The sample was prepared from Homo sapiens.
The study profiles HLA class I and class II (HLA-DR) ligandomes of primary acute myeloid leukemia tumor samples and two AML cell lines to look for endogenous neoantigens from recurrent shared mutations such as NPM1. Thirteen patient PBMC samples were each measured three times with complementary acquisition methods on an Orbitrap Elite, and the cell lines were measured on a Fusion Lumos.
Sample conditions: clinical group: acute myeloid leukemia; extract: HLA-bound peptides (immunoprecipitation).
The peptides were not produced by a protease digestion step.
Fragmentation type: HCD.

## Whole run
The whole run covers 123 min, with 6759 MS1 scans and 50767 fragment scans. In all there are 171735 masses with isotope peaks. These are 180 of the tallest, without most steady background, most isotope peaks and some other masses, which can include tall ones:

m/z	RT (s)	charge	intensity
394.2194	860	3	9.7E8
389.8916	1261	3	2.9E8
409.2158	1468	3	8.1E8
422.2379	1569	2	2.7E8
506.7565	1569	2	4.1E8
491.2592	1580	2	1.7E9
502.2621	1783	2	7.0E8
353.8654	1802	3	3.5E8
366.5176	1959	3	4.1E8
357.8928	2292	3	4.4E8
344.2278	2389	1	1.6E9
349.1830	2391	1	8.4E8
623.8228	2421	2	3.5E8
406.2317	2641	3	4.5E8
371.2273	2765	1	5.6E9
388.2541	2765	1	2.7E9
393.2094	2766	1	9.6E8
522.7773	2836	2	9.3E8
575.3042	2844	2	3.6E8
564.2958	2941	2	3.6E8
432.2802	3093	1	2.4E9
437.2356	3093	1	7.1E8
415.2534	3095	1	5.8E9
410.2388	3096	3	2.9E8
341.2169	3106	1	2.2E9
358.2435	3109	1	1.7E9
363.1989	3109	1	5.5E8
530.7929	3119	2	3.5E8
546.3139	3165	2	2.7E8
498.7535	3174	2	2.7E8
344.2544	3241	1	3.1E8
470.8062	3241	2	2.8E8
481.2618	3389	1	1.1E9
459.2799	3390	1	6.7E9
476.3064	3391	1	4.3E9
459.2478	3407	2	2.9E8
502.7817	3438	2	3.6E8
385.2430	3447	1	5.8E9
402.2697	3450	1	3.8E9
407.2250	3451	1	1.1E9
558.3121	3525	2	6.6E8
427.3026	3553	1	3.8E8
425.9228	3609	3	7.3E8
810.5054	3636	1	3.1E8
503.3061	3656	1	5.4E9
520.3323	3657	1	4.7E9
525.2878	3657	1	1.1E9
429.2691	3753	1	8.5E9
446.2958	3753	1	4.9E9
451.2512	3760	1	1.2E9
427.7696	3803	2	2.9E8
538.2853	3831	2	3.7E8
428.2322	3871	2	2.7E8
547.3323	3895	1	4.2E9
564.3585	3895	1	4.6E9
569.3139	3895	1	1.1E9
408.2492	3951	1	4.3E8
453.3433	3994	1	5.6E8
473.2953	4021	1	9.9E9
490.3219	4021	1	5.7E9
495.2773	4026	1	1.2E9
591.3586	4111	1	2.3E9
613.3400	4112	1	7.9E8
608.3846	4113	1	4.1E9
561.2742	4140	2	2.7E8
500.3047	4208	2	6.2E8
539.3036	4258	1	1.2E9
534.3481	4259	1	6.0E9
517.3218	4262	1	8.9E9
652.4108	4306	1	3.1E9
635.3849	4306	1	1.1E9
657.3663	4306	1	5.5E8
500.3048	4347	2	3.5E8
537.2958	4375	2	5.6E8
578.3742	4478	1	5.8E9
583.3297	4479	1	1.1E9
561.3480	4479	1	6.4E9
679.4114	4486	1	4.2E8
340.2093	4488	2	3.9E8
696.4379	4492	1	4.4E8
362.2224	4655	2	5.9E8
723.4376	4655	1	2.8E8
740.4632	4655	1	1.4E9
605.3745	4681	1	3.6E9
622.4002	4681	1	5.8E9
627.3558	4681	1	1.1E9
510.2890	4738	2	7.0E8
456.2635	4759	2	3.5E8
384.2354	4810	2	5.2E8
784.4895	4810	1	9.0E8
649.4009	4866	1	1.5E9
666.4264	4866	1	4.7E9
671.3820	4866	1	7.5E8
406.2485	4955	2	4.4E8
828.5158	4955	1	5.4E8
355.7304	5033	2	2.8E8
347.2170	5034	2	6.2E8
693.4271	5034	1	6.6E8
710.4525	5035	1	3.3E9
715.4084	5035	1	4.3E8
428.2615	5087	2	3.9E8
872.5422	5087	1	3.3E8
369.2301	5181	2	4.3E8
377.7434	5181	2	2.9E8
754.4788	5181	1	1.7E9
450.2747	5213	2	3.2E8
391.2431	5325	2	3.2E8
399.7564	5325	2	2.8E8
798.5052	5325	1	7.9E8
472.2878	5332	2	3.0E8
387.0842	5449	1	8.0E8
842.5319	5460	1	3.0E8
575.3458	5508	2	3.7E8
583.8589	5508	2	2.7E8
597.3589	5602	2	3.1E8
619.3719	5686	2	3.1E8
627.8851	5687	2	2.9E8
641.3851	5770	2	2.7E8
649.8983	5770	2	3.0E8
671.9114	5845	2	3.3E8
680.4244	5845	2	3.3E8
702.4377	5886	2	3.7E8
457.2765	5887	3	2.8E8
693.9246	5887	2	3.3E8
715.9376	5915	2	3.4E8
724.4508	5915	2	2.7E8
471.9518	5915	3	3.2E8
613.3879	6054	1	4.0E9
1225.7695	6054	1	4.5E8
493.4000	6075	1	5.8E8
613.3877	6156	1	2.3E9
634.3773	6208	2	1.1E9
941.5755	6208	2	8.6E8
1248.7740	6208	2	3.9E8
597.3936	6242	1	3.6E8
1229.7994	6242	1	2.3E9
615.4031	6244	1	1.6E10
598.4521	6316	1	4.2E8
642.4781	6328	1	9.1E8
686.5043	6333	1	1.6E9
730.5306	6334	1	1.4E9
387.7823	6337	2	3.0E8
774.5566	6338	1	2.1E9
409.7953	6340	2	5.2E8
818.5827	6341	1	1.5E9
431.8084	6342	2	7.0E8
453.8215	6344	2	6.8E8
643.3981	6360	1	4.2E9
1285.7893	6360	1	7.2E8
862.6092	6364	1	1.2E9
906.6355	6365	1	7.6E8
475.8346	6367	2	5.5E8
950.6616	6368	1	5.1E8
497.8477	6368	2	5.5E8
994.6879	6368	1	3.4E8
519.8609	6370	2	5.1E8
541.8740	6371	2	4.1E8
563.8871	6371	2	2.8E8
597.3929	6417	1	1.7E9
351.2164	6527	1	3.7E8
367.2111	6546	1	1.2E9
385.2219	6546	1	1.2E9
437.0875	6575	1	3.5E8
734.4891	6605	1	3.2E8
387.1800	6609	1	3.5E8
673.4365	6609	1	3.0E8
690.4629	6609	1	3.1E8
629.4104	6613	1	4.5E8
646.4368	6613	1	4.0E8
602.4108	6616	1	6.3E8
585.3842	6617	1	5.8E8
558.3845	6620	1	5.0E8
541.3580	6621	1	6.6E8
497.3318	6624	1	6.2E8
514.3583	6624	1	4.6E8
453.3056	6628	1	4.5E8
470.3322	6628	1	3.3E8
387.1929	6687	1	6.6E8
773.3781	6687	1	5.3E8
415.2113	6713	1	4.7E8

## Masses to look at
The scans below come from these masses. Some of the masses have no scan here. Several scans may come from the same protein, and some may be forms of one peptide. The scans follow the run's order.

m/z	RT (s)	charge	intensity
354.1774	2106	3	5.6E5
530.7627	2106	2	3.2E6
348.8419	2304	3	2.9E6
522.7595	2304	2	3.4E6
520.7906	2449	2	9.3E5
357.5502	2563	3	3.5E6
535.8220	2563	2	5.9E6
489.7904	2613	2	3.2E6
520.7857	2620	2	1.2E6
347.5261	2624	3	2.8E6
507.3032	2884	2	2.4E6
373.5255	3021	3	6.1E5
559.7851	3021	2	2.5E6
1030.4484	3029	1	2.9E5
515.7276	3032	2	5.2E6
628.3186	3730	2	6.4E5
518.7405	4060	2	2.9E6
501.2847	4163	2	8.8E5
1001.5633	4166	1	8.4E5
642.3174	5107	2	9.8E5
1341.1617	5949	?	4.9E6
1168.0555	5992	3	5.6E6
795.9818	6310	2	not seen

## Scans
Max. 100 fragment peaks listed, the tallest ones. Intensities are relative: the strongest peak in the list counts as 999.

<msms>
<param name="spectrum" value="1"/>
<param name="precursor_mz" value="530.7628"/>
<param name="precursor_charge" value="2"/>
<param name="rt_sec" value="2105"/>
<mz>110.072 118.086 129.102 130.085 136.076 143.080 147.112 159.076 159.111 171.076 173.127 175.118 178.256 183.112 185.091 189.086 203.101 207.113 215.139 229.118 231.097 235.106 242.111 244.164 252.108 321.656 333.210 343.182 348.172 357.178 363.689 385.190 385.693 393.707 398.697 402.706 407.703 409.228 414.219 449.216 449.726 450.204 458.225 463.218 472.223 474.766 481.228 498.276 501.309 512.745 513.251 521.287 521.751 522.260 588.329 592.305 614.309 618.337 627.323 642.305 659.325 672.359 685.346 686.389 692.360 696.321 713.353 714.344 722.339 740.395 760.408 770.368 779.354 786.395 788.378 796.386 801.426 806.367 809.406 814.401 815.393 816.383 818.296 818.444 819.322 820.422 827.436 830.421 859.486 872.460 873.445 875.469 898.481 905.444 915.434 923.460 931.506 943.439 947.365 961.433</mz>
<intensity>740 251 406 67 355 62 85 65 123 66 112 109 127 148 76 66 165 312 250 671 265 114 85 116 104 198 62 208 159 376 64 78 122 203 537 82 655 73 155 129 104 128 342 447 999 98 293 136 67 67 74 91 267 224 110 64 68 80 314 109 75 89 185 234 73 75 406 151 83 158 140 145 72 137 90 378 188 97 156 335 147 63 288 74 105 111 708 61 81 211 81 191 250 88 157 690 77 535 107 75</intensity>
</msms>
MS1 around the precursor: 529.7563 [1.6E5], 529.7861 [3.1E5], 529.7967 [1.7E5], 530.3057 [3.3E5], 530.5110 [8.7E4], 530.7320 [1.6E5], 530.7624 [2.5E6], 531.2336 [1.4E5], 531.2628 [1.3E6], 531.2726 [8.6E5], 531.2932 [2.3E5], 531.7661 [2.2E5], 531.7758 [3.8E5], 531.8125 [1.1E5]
Explained peaks:
110.072 → imm(H)
118.086 → y1
159.076 → internal SA
203.101 → internal TE-CO
207.113 → internal FS-CO
229.118 → y2-H2O
231.097 → internal TE
235.106 → internal FS
252.108 → b2
321.656 → b5++
348.172 → y3
357.178 → b6++
398.697 → b7-H2O++
407.703 → b7++
463.218 → b8-H2O++
472.223 → b8++
521.751 → p-H2O++
642.305 → b5
696.321 → b6-NH3
713.353 → b6
796.386 → b7-H2O
809.406 → y7
814.401 → b7
905.444 → y8-H2O
923.460 → y8
943.439 → b8
Match: HNRFSATEV - 0.99

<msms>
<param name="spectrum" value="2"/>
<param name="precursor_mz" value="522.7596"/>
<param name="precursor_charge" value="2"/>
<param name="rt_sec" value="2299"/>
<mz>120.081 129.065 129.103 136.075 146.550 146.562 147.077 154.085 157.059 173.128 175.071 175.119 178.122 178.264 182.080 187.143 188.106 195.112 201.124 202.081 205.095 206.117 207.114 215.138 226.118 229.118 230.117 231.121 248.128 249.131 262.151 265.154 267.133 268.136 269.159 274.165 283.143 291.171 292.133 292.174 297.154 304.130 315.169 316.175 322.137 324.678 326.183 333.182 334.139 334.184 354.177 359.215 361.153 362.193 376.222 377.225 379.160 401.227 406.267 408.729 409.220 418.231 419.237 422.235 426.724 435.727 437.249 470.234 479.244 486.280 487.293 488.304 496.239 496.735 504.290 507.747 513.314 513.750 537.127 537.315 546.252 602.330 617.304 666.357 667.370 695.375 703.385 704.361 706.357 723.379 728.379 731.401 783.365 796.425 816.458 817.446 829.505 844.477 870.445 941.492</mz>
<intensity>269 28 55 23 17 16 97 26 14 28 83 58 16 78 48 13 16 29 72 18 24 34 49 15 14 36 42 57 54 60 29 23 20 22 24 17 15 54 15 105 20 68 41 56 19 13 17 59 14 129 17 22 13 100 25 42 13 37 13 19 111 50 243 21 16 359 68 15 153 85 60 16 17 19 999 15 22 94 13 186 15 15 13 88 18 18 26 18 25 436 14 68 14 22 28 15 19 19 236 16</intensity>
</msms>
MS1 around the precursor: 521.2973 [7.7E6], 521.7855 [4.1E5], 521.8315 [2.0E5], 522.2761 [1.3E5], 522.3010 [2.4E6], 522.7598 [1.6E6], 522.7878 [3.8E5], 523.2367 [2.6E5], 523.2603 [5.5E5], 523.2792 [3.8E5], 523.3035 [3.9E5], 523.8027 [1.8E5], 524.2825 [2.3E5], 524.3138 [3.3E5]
Explained peaks:
120.081 → imm(F)
147.077 → a2
157.059 → b2-H2O
175.071 → b2
175.119 → y1
205.095 → internal FG
262.151 → y2
269.159 → y4++
297.154 → internal GEK-H2O
304.130 → b3-H2O
315.169 → internal GEK
322.137 → b3
324.678 → y5-H2O++
334.139 → internal FGE
361.153 → b4-H2O
362.193 → y6++
379.160 → b4
409.220 → y3
426.724 → y7-H2O++
435.727 → y7++
470.234 → y8-H2O++
479.244 → y8++
513.750 → p-H2O++
537.315 → y4
666.357 → y5
706.357 → y6-NH3
723.379 → y6
783.365 → b7
870.445 → y7
Match: SSFGEKFSR - 0.99

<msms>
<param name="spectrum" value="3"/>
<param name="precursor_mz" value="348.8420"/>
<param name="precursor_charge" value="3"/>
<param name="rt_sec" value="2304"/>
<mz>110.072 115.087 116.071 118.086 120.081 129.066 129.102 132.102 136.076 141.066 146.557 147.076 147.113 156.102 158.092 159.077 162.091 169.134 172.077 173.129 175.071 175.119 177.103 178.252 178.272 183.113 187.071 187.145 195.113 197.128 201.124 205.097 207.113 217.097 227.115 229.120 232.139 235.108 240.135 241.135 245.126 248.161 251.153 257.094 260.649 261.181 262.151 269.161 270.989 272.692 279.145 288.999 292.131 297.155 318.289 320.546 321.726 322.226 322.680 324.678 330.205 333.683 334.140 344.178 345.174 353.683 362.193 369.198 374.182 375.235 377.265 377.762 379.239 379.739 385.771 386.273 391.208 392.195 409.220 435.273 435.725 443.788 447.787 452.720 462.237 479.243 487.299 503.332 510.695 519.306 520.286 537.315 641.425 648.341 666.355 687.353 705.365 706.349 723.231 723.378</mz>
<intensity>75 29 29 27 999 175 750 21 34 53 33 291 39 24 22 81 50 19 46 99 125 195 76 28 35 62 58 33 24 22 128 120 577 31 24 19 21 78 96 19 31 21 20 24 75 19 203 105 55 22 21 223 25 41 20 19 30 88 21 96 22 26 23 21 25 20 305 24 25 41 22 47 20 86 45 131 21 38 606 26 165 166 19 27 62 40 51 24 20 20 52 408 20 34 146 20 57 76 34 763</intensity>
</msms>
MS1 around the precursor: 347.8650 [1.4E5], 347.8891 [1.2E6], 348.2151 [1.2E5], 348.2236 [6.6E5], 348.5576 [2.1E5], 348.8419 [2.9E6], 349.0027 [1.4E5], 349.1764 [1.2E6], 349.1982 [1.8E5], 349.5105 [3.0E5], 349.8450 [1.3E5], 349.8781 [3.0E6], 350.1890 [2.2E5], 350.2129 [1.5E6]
The same neutral mass as scan 2, at another charge and at about the same time. Shared peaks include that scan's y3, y4, y4++, y5, y6, y6++, y7++ and y8++.
Explained peaks:
120.081 → imm(F)
147.076 → a2
158.092 → y1-NH3
159.077 → internal GE-CO
175.071 → b2
175.119 → y1
177.103 → internal FG-CO
187.071 → internal GE
205.097 → internal FG
207.113 → internal SF-CO
217.097 → internal SF-H2O
235.108 → internal SF
245.126 → y2-NH3
260.649 → y4-NH3++
262.151 → y2
269.161 → y4++
292.131 → internal SFG
324.678 → y5-H2O++
333.683 → y5++
334.140 → internal FGE
353.683 → y6-NH3++
362.193 → y6++
391.208 → y3-H2O
392.195 → y3-NH3
409.220 → y3
435.725 → y7++
462.237 → internal FGEK
479.243 → y8++
519.306 → y4-H2O
520.286 → y4-NH3
537.315 → y4
648.341 → y5-H2O
666.355 → y5
705.365 → y6-H2O
706.349 → y6-NH3
723.378 → y6
Match: SSFGEKFSR - 0.99

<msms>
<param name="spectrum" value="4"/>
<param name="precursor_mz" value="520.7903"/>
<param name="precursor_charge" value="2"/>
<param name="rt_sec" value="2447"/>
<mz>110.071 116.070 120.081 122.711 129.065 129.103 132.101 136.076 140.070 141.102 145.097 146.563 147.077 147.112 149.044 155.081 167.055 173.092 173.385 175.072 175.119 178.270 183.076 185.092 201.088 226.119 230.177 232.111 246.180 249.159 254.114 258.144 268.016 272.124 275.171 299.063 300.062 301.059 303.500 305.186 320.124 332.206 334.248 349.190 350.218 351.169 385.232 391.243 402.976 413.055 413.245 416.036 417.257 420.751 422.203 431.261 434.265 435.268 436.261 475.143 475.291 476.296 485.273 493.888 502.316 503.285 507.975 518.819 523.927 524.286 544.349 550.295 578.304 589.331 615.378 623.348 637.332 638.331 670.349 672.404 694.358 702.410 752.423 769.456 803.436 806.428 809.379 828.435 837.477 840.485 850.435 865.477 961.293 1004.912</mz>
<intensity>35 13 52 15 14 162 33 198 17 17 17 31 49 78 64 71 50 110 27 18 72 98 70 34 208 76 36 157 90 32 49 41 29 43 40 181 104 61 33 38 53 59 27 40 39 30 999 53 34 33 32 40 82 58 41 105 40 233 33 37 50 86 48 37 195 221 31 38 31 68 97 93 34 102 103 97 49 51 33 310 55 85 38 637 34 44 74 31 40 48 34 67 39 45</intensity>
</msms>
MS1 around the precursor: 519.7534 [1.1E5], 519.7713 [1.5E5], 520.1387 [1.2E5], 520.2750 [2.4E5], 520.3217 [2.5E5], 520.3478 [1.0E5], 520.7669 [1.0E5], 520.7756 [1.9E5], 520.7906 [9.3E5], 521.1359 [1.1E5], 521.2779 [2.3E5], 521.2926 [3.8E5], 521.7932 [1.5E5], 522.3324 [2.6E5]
Explained peaks:
129.065 → internal GA
129.103 → y1-H2O
147.112 → y1
155.081 → internal PG
173.092 → a2
183.076 → b2-H2O
201.088 → b2
226.119 → internal APG
246.180 → y2
254.114 → b3-H2O
272.124 → b3
351.169 → b4-H2O
385.232 → y8++
420.751 → y9++
431.261 → y4
524.286 → internal PGALGQ
544.349 → y5
615.378 → y6
672.404 → y7
752.423 → y8-NH3
769.456 → y8
840.485 → y9
Match: EAAPGALGQVK - 0.99

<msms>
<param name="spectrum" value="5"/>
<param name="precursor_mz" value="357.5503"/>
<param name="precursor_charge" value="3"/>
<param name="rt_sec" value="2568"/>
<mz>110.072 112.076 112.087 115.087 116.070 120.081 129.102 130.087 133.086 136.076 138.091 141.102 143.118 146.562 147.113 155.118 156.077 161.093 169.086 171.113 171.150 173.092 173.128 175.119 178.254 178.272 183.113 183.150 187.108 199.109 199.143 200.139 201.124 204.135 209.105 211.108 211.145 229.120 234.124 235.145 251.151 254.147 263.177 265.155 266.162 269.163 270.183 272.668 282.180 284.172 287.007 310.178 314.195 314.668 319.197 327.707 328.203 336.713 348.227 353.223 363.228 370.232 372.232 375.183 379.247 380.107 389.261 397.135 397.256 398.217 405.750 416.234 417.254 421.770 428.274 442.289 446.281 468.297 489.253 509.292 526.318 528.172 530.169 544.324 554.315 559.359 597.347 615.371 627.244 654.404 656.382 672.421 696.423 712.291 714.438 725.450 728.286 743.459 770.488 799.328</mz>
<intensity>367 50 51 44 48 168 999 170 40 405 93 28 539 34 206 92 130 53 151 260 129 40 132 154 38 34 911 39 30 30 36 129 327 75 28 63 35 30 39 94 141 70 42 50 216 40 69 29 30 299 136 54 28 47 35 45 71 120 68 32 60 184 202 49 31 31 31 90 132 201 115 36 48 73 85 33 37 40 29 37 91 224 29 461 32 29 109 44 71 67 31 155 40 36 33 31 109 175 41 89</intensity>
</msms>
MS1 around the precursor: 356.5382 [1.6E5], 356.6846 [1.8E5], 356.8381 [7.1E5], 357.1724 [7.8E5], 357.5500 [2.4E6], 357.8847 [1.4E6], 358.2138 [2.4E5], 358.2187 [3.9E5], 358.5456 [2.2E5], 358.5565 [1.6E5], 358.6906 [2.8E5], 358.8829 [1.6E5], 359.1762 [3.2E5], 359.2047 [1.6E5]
Explained peaks:
110.072 → imm(H)
120.081 → imm(F)
129.102 → y1-H2O
130.087 → y1-NH3
147.113 → y1
201.124 → a2
211.108 → b2-H2O
229.120 → b2
266.162 → y2-H2O
270.183 → internal VVA
272.668 → y4++
284.172 → y2
310.178 → b3-H2O
328.203 → y5-NH3++
336.713 → y5++
372.232 → y6++
379.247 → y3-H2O
397.256 → y3
398.217 → internal FLH
421.770 → y7++
526.318 → y4-H2O
544.324 → y4
656.382 → b6-H2O
672.421 → y5
743.459 → y6
Match: EVVAKFLHK - 0.99

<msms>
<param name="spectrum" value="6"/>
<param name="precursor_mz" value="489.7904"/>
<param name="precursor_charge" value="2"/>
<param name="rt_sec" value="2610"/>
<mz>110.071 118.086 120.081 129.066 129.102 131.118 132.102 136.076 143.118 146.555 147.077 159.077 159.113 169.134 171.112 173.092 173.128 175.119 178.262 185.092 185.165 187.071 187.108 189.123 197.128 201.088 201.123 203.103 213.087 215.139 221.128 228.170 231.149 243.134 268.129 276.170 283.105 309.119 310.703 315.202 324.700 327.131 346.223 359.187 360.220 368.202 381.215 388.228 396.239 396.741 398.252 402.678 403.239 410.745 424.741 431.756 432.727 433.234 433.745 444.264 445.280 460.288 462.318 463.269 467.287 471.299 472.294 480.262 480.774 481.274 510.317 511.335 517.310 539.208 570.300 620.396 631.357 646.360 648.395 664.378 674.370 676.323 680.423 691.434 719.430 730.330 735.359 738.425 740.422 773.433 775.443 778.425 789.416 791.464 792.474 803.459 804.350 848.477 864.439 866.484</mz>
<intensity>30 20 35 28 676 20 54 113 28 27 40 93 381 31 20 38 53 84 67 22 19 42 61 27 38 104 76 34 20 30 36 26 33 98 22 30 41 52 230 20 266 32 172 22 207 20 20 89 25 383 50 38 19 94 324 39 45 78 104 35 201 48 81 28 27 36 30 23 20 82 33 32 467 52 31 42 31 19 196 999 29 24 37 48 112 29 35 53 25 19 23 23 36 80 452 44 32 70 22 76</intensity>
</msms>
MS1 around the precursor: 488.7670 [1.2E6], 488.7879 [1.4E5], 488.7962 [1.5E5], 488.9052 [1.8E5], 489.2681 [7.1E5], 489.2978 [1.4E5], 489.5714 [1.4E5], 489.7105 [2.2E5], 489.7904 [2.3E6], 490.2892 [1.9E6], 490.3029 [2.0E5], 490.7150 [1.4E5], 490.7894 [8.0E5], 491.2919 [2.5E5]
Explained peaks:
120.081 → imm(F)
159.113 → a2
175.119 → y1
187.108 → b2
315.202 → b3
388.228 → y7-NH3++
396.741 → y7++
444.264 → b4-H2O
460.288 → y4
481.274 → p-NH3++
517.310 → y5
664.378 → y6
775.443 → y7-NH3
792.474 → y7
Match: SVKFGATLR - 0.99

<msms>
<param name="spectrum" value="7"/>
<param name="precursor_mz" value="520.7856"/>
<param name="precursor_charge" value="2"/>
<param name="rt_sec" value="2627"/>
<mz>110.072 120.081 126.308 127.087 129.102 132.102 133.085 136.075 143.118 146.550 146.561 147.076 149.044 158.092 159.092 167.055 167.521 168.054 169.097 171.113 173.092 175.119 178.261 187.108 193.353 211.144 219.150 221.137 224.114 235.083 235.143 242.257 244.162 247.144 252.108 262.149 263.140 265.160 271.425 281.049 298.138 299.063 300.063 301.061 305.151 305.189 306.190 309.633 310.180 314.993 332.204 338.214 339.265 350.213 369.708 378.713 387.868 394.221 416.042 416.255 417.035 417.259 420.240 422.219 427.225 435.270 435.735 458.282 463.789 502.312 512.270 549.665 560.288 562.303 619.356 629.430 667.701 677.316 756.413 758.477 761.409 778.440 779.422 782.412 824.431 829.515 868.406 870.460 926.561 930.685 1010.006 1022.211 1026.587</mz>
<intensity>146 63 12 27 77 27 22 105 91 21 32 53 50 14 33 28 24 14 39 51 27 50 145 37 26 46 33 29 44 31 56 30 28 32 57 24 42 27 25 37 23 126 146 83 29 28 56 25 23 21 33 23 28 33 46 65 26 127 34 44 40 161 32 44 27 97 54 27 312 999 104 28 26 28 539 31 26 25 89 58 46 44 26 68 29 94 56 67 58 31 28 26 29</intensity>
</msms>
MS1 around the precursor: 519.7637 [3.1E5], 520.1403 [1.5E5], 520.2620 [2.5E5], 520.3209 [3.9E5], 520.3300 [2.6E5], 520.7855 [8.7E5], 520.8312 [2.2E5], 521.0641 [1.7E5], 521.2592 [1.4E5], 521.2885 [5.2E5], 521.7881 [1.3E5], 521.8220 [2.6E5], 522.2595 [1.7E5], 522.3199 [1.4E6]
Explained peaks:
110.072 → imm(H)
120.081 → imm(F)
143.118 → a2
158.092 → y1-NH3
171.113 → b2
175.119 → y1
262.149 → y2
310.180 → y5++
369.708 → y6-H2O++
378.713 → y6++
394.221 → a4
422.219 → b4
427.225 → y7-NH3++
435.735 → y7++
512.270 → p-NH3++
619.356 → y5
756.413 → y6
761.409 → b7-H2O
779.422 → b7
870.460 → y7
Match: GINHPIFSR - 0.98

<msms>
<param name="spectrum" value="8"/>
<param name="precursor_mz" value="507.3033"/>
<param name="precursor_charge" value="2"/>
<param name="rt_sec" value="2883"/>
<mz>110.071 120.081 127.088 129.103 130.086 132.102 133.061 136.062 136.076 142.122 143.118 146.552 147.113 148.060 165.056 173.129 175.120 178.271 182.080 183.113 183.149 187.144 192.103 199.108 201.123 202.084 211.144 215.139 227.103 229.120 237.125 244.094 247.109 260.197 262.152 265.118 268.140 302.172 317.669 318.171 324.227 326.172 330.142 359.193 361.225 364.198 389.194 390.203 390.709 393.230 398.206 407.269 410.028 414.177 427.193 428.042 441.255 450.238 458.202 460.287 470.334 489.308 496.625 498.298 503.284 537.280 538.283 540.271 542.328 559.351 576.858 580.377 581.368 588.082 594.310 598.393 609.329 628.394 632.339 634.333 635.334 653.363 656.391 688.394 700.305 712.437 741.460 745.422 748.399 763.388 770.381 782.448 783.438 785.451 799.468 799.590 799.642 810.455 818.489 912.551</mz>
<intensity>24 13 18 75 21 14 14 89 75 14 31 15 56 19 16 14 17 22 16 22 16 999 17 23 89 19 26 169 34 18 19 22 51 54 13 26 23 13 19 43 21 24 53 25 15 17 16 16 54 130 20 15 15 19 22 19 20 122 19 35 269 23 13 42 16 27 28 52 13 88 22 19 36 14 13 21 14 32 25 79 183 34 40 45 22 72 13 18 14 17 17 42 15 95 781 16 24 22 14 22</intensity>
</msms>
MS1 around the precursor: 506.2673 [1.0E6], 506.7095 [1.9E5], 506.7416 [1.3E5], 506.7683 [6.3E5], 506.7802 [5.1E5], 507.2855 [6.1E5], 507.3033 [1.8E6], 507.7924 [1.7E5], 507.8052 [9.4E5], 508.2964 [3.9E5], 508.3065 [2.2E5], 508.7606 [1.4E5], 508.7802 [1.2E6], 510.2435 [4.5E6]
Explained peaks:
129.103 → y1-H2O
130.086 → y1-NH3
147.113 → y1
173.129 → internal LS-CO
183.113 → internal LS-H2O
183.149 → internal PL-CO
187.144 → a2
201.123 → internal LS
202.084 → internal SN
211.144 → internal PL
215.139 → b2
260.197 → y2
302.172 → b3
324.227 → internal PLL
330.142 → internal SNQ
398.206 → b4-H2O
427.193 → internal SNQP
470.334 → y4
498.298 → p-H2O++
581.368 → y5-NH3
598.393 → y5
712.437 → y6
782.448 → y7-NH3
799.468 → y7
912.551 → y8
Match: TLSNQPLLK - 0.99

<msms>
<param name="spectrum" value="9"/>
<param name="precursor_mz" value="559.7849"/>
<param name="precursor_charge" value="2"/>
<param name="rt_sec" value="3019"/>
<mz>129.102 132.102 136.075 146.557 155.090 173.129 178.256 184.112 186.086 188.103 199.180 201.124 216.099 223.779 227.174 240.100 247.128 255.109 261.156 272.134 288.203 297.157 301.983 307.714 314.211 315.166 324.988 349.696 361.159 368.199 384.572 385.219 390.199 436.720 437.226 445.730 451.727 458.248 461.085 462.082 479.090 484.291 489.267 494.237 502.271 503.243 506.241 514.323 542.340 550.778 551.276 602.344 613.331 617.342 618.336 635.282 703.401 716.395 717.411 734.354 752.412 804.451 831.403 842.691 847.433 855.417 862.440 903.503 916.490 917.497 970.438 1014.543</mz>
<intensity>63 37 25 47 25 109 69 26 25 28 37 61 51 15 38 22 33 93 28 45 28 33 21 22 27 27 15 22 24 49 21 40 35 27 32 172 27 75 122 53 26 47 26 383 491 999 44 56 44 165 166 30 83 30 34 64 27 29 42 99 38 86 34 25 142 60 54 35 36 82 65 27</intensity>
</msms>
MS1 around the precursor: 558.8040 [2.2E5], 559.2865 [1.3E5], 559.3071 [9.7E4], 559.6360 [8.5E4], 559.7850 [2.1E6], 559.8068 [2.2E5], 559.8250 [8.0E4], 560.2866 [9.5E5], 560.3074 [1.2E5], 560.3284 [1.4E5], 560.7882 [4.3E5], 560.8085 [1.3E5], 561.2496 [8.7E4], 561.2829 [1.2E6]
Explained peaks:
132.102 → y1
247.128 → y2
255.109 → b2-NH3
272.134 → b2
385.219 → b3
436.720 → b7++
484.291 → b4
494.237 → b8++
502.271 → y8++
506.241 → y4
550.778 → p-H2O++
551.276 → p-NH3++
613.331 → b5
635.282 → y5
734.354 → y6
752.412 → b6-NH3
847.433 → y7
855.417 → b7-NH3
970.438 → b8-NH3
Match: DRIVERCDL - 0.99

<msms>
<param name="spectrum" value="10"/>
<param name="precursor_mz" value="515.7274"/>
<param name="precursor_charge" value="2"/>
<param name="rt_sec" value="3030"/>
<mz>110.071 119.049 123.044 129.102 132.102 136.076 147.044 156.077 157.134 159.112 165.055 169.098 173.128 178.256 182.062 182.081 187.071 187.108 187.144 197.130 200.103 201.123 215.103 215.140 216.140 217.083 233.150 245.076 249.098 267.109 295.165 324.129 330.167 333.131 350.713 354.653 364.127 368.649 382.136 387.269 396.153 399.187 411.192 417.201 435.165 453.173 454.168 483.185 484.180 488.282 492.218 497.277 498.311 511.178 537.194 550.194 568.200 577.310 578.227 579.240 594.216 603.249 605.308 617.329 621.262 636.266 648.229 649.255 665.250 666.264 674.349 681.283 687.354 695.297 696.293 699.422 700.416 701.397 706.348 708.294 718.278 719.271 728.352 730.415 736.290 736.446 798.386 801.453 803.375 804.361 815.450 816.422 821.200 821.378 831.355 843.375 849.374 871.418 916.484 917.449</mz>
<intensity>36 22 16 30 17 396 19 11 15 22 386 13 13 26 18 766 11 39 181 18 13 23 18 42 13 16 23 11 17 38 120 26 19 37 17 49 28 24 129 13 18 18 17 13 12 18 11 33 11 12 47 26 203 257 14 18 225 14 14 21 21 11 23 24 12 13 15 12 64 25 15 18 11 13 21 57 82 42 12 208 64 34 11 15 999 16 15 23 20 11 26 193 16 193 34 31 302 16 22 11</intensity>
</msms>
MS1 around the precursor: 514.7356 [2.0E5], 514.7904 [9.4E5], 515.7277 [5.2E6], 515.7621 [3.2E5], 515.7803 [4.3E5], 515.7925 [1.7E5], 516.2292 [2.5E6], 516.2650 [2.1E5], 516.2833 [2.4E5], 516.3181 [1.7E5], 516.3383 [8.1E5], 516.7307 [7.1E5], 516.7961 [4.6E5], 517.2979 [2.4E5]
Explained peaks:
110.071 → imm(H)
136.076 → imm(Y)
169.098 → internal PA
182.081 → y1
187.071 → internal EG
217.083 → a2
245.076 → b2
249.098 → internal EH-H2O
267.109 → internal EH
295.165 → y2
324.129 → internal HEG
333.131 → b6++
364.127 → b3-H2O
368.649 → b7++
382.136 → b3
396.153 → internal EHE
453.173 → internal EHEG
483.185 → a4
511.178 → b4
550.194 → b5-H2O
568.200 → b5
665.250 → b6
708.294 → a7
718.278 → b7-H2O
736.290 → b7
821.378 → a8
849.374 → b8
Match: DEHEGPALY - 0.99

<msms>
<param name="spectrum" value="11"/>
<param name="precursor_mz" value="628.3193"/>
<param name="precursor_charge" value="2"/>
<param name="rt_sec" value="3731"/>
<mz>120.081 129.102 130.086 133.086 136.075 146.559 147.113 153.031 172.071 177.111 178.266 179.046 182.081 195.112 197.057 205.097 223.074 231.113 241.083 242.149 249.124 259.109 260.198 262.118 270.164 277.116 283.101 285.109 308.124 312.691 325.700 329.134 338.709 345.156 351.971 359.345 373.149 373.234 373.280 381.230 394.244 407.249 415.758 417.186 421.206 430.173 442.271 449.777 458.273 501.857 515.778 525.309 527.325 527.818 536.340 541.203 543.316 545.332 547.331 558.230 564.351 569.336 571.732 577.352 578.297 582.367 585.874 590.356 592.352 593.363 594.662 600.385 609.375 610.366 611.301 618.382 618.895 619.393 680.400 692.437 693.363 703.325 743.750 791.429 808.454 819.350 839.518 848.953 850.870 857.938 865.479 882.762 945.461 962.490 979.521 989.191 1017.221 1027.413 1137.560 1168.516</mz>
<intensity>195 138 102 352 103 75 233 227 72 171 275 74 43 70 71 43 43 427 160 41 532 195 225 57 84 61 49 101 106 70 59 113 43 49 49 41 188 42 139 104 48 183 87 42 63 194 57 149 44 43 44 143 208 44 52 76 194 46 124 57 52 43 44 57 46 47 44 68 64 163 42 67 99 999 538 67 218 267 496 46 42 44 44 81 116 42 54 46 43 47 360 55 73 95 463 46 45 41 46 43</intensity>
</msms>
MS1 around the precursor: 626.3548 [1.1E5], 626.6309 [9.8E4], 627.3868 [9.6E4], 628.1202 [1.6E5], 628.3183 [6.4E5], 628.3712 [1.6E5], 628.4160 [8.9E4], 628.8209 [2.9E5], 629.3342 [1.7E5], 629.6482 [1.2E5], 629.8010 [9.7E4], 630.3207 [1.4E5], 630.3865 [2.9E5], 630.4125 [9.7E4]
Explained peaks:
120.081 → imm(F)
129.102 → y1-H2O
130.086 → y1-NH3
136.075 → imm(Y)
147.113 → y1
249.124 → a2
259.109 → b2-H2O
260.198 → y2
277.116 → b2
308.124 → internal SGY
373.149 → b3-H2O
373.280 → y3
421.206 → internal SGYL
430.173 → b4-H2O
536.340 → y4
558.230 → b5-H2O
593.363 → y5
680.400 → y6
791.429 → y7-NH3
808.454 → y7
865.479 → y8
962.490 → y9-NH3
979.521 → y9
Match: EFNGQSGYLLK - 0.99

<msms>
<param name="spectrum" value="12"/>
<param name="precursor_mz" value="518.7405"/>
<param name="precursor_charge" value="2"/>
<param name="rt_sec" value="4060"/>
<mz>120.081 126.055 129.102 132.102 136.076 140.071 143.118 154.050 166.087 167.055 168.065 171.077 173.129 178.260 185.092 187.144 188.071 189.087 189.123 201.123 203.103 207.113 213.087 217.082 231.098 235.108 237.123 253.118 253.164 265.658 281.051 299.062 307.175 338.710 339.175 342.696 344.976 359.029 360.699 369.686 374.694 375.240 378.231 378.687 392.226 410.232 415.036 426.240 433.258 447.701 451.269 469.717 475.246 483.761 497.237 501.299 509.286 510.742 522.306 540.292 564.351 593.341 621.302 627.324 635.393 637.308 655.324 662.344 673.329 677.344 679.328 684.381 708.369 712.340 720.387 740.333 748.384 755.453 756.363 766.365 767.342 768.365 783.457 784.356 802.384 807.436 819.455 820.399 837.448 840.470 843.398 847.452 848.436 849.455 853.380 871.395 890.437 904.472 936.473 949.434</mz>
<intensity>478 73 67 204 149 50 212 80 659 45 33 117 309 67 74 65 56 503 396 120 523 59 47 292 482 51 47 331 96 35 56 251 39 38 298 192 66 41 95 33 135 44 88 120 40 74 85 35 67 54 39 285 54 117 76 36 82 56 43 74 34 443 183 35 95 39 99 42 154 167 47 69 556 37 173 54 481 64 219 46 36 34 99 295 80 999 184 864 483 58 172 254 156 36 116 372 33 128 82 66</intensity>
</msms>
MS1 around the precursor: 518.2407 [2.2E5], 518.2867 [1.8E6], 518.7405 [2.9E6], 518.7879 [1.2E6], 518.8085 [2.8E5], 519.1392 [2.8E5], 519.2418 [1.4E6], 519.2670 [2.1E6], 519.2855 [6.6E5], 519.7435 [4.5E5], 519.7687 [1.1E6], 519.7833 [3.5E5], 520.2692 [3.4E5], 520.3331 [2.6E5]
Explained peaks:
120.081 → imm(F)
136.076 → imm(Y)
166.087 → y1
189.087 → a2
217.082 → b2
235.108 → y2-H2O
253.118 → y2
621.302 → b5
655.324 → y5-H2O
673.329 → y5
756.363 → a6
767.342 → b6-NH3
784.356 → b6
802.384 → y6-H2O
820.399 → y6
843.398 → a7
853.380 → b7-H2O
871.395 → b7
949.434 → y7
Match: SEFRTYSF - 0.99
Another precursor seems to contribute: LRYPM[+15.9949]AVGL/2 at m/z 518.29, with y1 132.102, y2 189.123, b3 433.258, b5 677.344, b6 748.384, b7 847.452, b8 904.472

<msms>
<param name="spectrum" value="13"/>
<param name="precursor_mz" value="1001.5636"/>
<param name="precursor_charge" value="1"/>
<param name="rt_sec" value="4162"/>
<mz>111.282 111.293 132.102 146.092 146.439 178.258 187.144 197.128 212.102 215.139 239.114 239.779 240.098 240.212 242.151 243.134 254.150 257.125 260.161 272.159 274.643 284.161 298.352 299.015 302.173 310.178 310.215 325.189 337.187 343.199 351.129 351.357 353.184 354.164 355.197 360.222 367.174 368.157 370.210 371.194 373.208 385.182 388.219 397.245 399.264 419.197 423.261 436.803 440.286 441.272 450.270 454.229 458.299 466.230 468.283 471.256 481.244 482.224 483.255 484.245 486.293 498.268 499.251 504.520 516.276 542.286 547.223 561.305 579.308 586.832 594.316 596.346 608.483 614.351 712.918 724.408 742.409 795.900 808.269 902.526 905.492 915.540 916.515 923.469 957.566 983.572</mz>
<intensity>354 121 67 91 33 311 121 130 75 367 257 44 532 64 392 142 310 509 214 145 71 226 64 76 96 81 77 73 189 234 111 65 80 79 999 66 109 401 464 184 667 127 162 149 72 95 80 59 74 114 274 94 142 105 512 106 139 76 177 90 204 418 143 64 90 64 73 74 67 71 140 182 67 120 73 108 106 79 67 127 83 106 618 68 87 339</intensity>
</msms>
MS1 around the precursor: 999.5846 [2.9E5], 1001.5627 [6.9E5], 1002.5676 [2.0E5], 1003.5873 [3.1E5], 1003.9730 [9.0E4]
Explained peaks:
132.102 → y1
242.151 → y2-H2O
260.161 → y2
272.159 → b3
284.161 → internal SIT-H2O
302.173 → internal SIT
325.189 → internal TLQ-H2O
343.199 → internal TLQ
355.197 → b4-H2O
370.210 → y3-H2O
373.208 → b4
385.182 → internal QQQ
388.219 → y3
458.299 → a5
468.283 → b5-H2O
471.256 → internal TLQQ
486.293 → b5
498.268 → y4-H2O
499.251 → y4-NH3
516.276 → y4
596.346 → b6-H2O
614.351 → b6
742.409 → b7
Match: ASITLQQQL - 0.99

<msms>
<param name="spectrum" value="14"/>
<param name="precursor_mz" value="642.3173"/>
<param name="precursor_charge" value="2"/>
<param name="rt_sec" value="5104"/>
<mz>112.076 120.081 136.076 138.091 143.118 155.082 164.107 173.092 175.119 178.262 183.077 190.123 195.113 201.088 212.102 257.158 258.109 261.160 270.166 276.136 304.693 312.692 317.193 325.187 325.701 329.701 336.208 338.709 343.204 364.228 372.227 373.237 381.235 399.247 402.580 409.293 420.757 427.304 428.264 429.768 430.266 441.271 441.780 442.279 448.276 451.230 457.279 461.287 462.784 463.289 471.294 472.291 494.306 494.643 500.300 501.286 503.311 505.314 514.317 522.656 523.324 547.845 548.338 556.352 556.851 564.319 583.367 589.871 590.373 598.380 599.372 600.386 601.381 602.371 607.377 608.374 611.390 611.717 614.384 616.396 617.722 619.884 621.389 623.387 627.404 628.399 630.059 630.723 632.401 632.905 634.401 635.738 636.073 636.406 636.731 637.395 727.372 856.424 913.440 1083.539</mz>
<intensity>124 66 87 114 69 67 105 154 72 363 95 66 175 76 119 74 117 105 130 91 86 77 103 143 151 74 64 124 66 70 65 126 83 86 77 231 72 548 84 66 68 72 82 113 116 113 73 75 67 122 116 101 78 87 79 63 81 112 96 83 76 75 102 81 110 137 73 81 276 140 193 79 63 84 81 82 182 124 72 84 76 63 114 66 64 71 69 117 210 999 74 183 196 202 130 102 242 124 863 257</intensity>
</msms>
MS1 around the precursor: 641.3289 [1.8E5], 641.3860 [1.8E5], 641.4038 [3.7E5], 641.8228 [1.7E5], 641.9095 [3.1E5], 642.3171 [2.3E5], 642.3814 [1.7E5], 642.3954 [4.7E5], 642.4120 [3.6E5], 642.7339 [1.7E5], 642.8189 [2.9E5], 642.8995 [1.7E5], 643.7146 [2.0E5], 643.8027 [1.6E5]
Explained peaks:
120.081 → imm(F)
136.076 → imm(Y)
173.092 → a2
175.119 → y1
183.077 → b2-H2O
201.088 → b2
258.109 → b3
451.230 → y3
564.319 → y4
727.372 → y5
856.424 → y6
913.440 → y7
1083.539 → y9
Match: EAGLGEYLFER - 0.99

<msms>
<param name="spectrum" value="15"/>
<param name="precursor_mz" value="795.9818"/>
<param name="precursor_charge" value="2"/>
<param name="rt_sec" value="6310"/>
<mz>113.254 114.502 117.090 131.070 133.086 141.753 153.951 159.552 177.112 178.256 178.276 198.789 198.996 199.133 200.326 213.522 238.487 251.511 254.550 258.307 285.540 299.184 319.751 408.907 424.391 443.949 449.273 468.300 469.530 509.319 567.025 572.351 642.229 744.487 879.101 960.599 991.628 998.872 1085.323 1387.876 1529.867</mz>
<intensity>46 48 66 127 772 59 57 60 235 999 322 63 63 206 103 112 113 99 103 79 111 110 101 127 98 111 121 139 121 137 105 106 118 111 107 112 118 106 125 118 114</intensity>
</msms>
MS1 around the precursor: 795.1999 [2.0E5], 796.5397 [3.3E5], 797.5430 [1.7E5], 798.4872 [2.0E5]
Explained peaks: none made
Match: none found

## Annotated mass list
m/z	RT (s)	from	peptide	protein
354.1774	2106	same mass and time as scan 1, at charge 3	HNRFSATEV	CCAR2
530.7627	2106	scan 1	HNRFSATEV	CCAR2
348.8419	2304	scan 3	SSFGEKFSR	MED16
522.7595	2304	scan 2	SSFGEKFSR	MED16
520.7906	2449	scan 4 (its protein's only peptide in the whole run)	EAAPGALGQVK	DGCR8 (rests on one peptide)
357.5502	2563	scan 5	EVVAKFLHK	PPP1CA (or a close relative)
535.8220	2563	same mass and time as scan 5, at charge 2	EVVAKFLHK	PPP1CA (or a close relative)
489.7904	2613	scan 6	SVKFGATLR	ODC1
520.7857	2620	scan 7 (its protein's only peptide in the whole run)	GINHPIFSR	DNA2 (rests on one peptide)
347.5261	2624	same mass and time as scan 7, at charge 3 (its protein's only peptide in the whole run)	GINHPIFSR	DNA2 (rests on one peptide)
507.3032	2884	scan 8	TLSNQPLLK	CCAR2
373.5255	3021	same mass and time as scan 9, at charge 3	DRIVERCDL	ODC1
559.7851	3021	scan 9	DRIVERCDL	ODC1
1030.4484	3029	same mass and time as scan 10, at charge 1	DEHEGPALY	PSMB2
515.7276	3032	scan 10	DEHEGPALY	PSMB2
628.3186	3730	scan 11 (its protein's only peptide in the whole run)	EFNGQSGYLLK	PLCB2 (rests on one peptide)
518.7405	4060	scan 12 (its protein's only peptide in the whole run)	SEFRTYSF	CDK18 (rests on one peptide)
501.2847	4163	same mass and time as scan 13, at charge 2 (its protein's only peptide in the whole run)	ASITLQQQL	TOP1 (rests on one peptide)
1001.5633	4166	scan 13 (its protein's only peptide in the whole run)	ASITLQQQL	TOP1 (rests on one peptide)
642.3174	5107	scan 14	EAGLGEYLFER	FTL
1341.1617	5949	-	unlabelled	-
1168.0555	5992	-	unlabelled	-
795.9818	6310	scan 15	unlabelled	-

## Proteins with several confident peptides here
- Scans 1 and 8: 2 peptides of Cell cycle and apoptosis regulator protein 2 (CCAR2, Q8N163). These scans cover residues 115-123 and 844-852 of its 923 residues.
- Scans 6 and 9: 2 peptides of Ornithine decarboxylase (ODC1, P11926). These scans cover residues 167-175 and 364-372 of its 461 residues.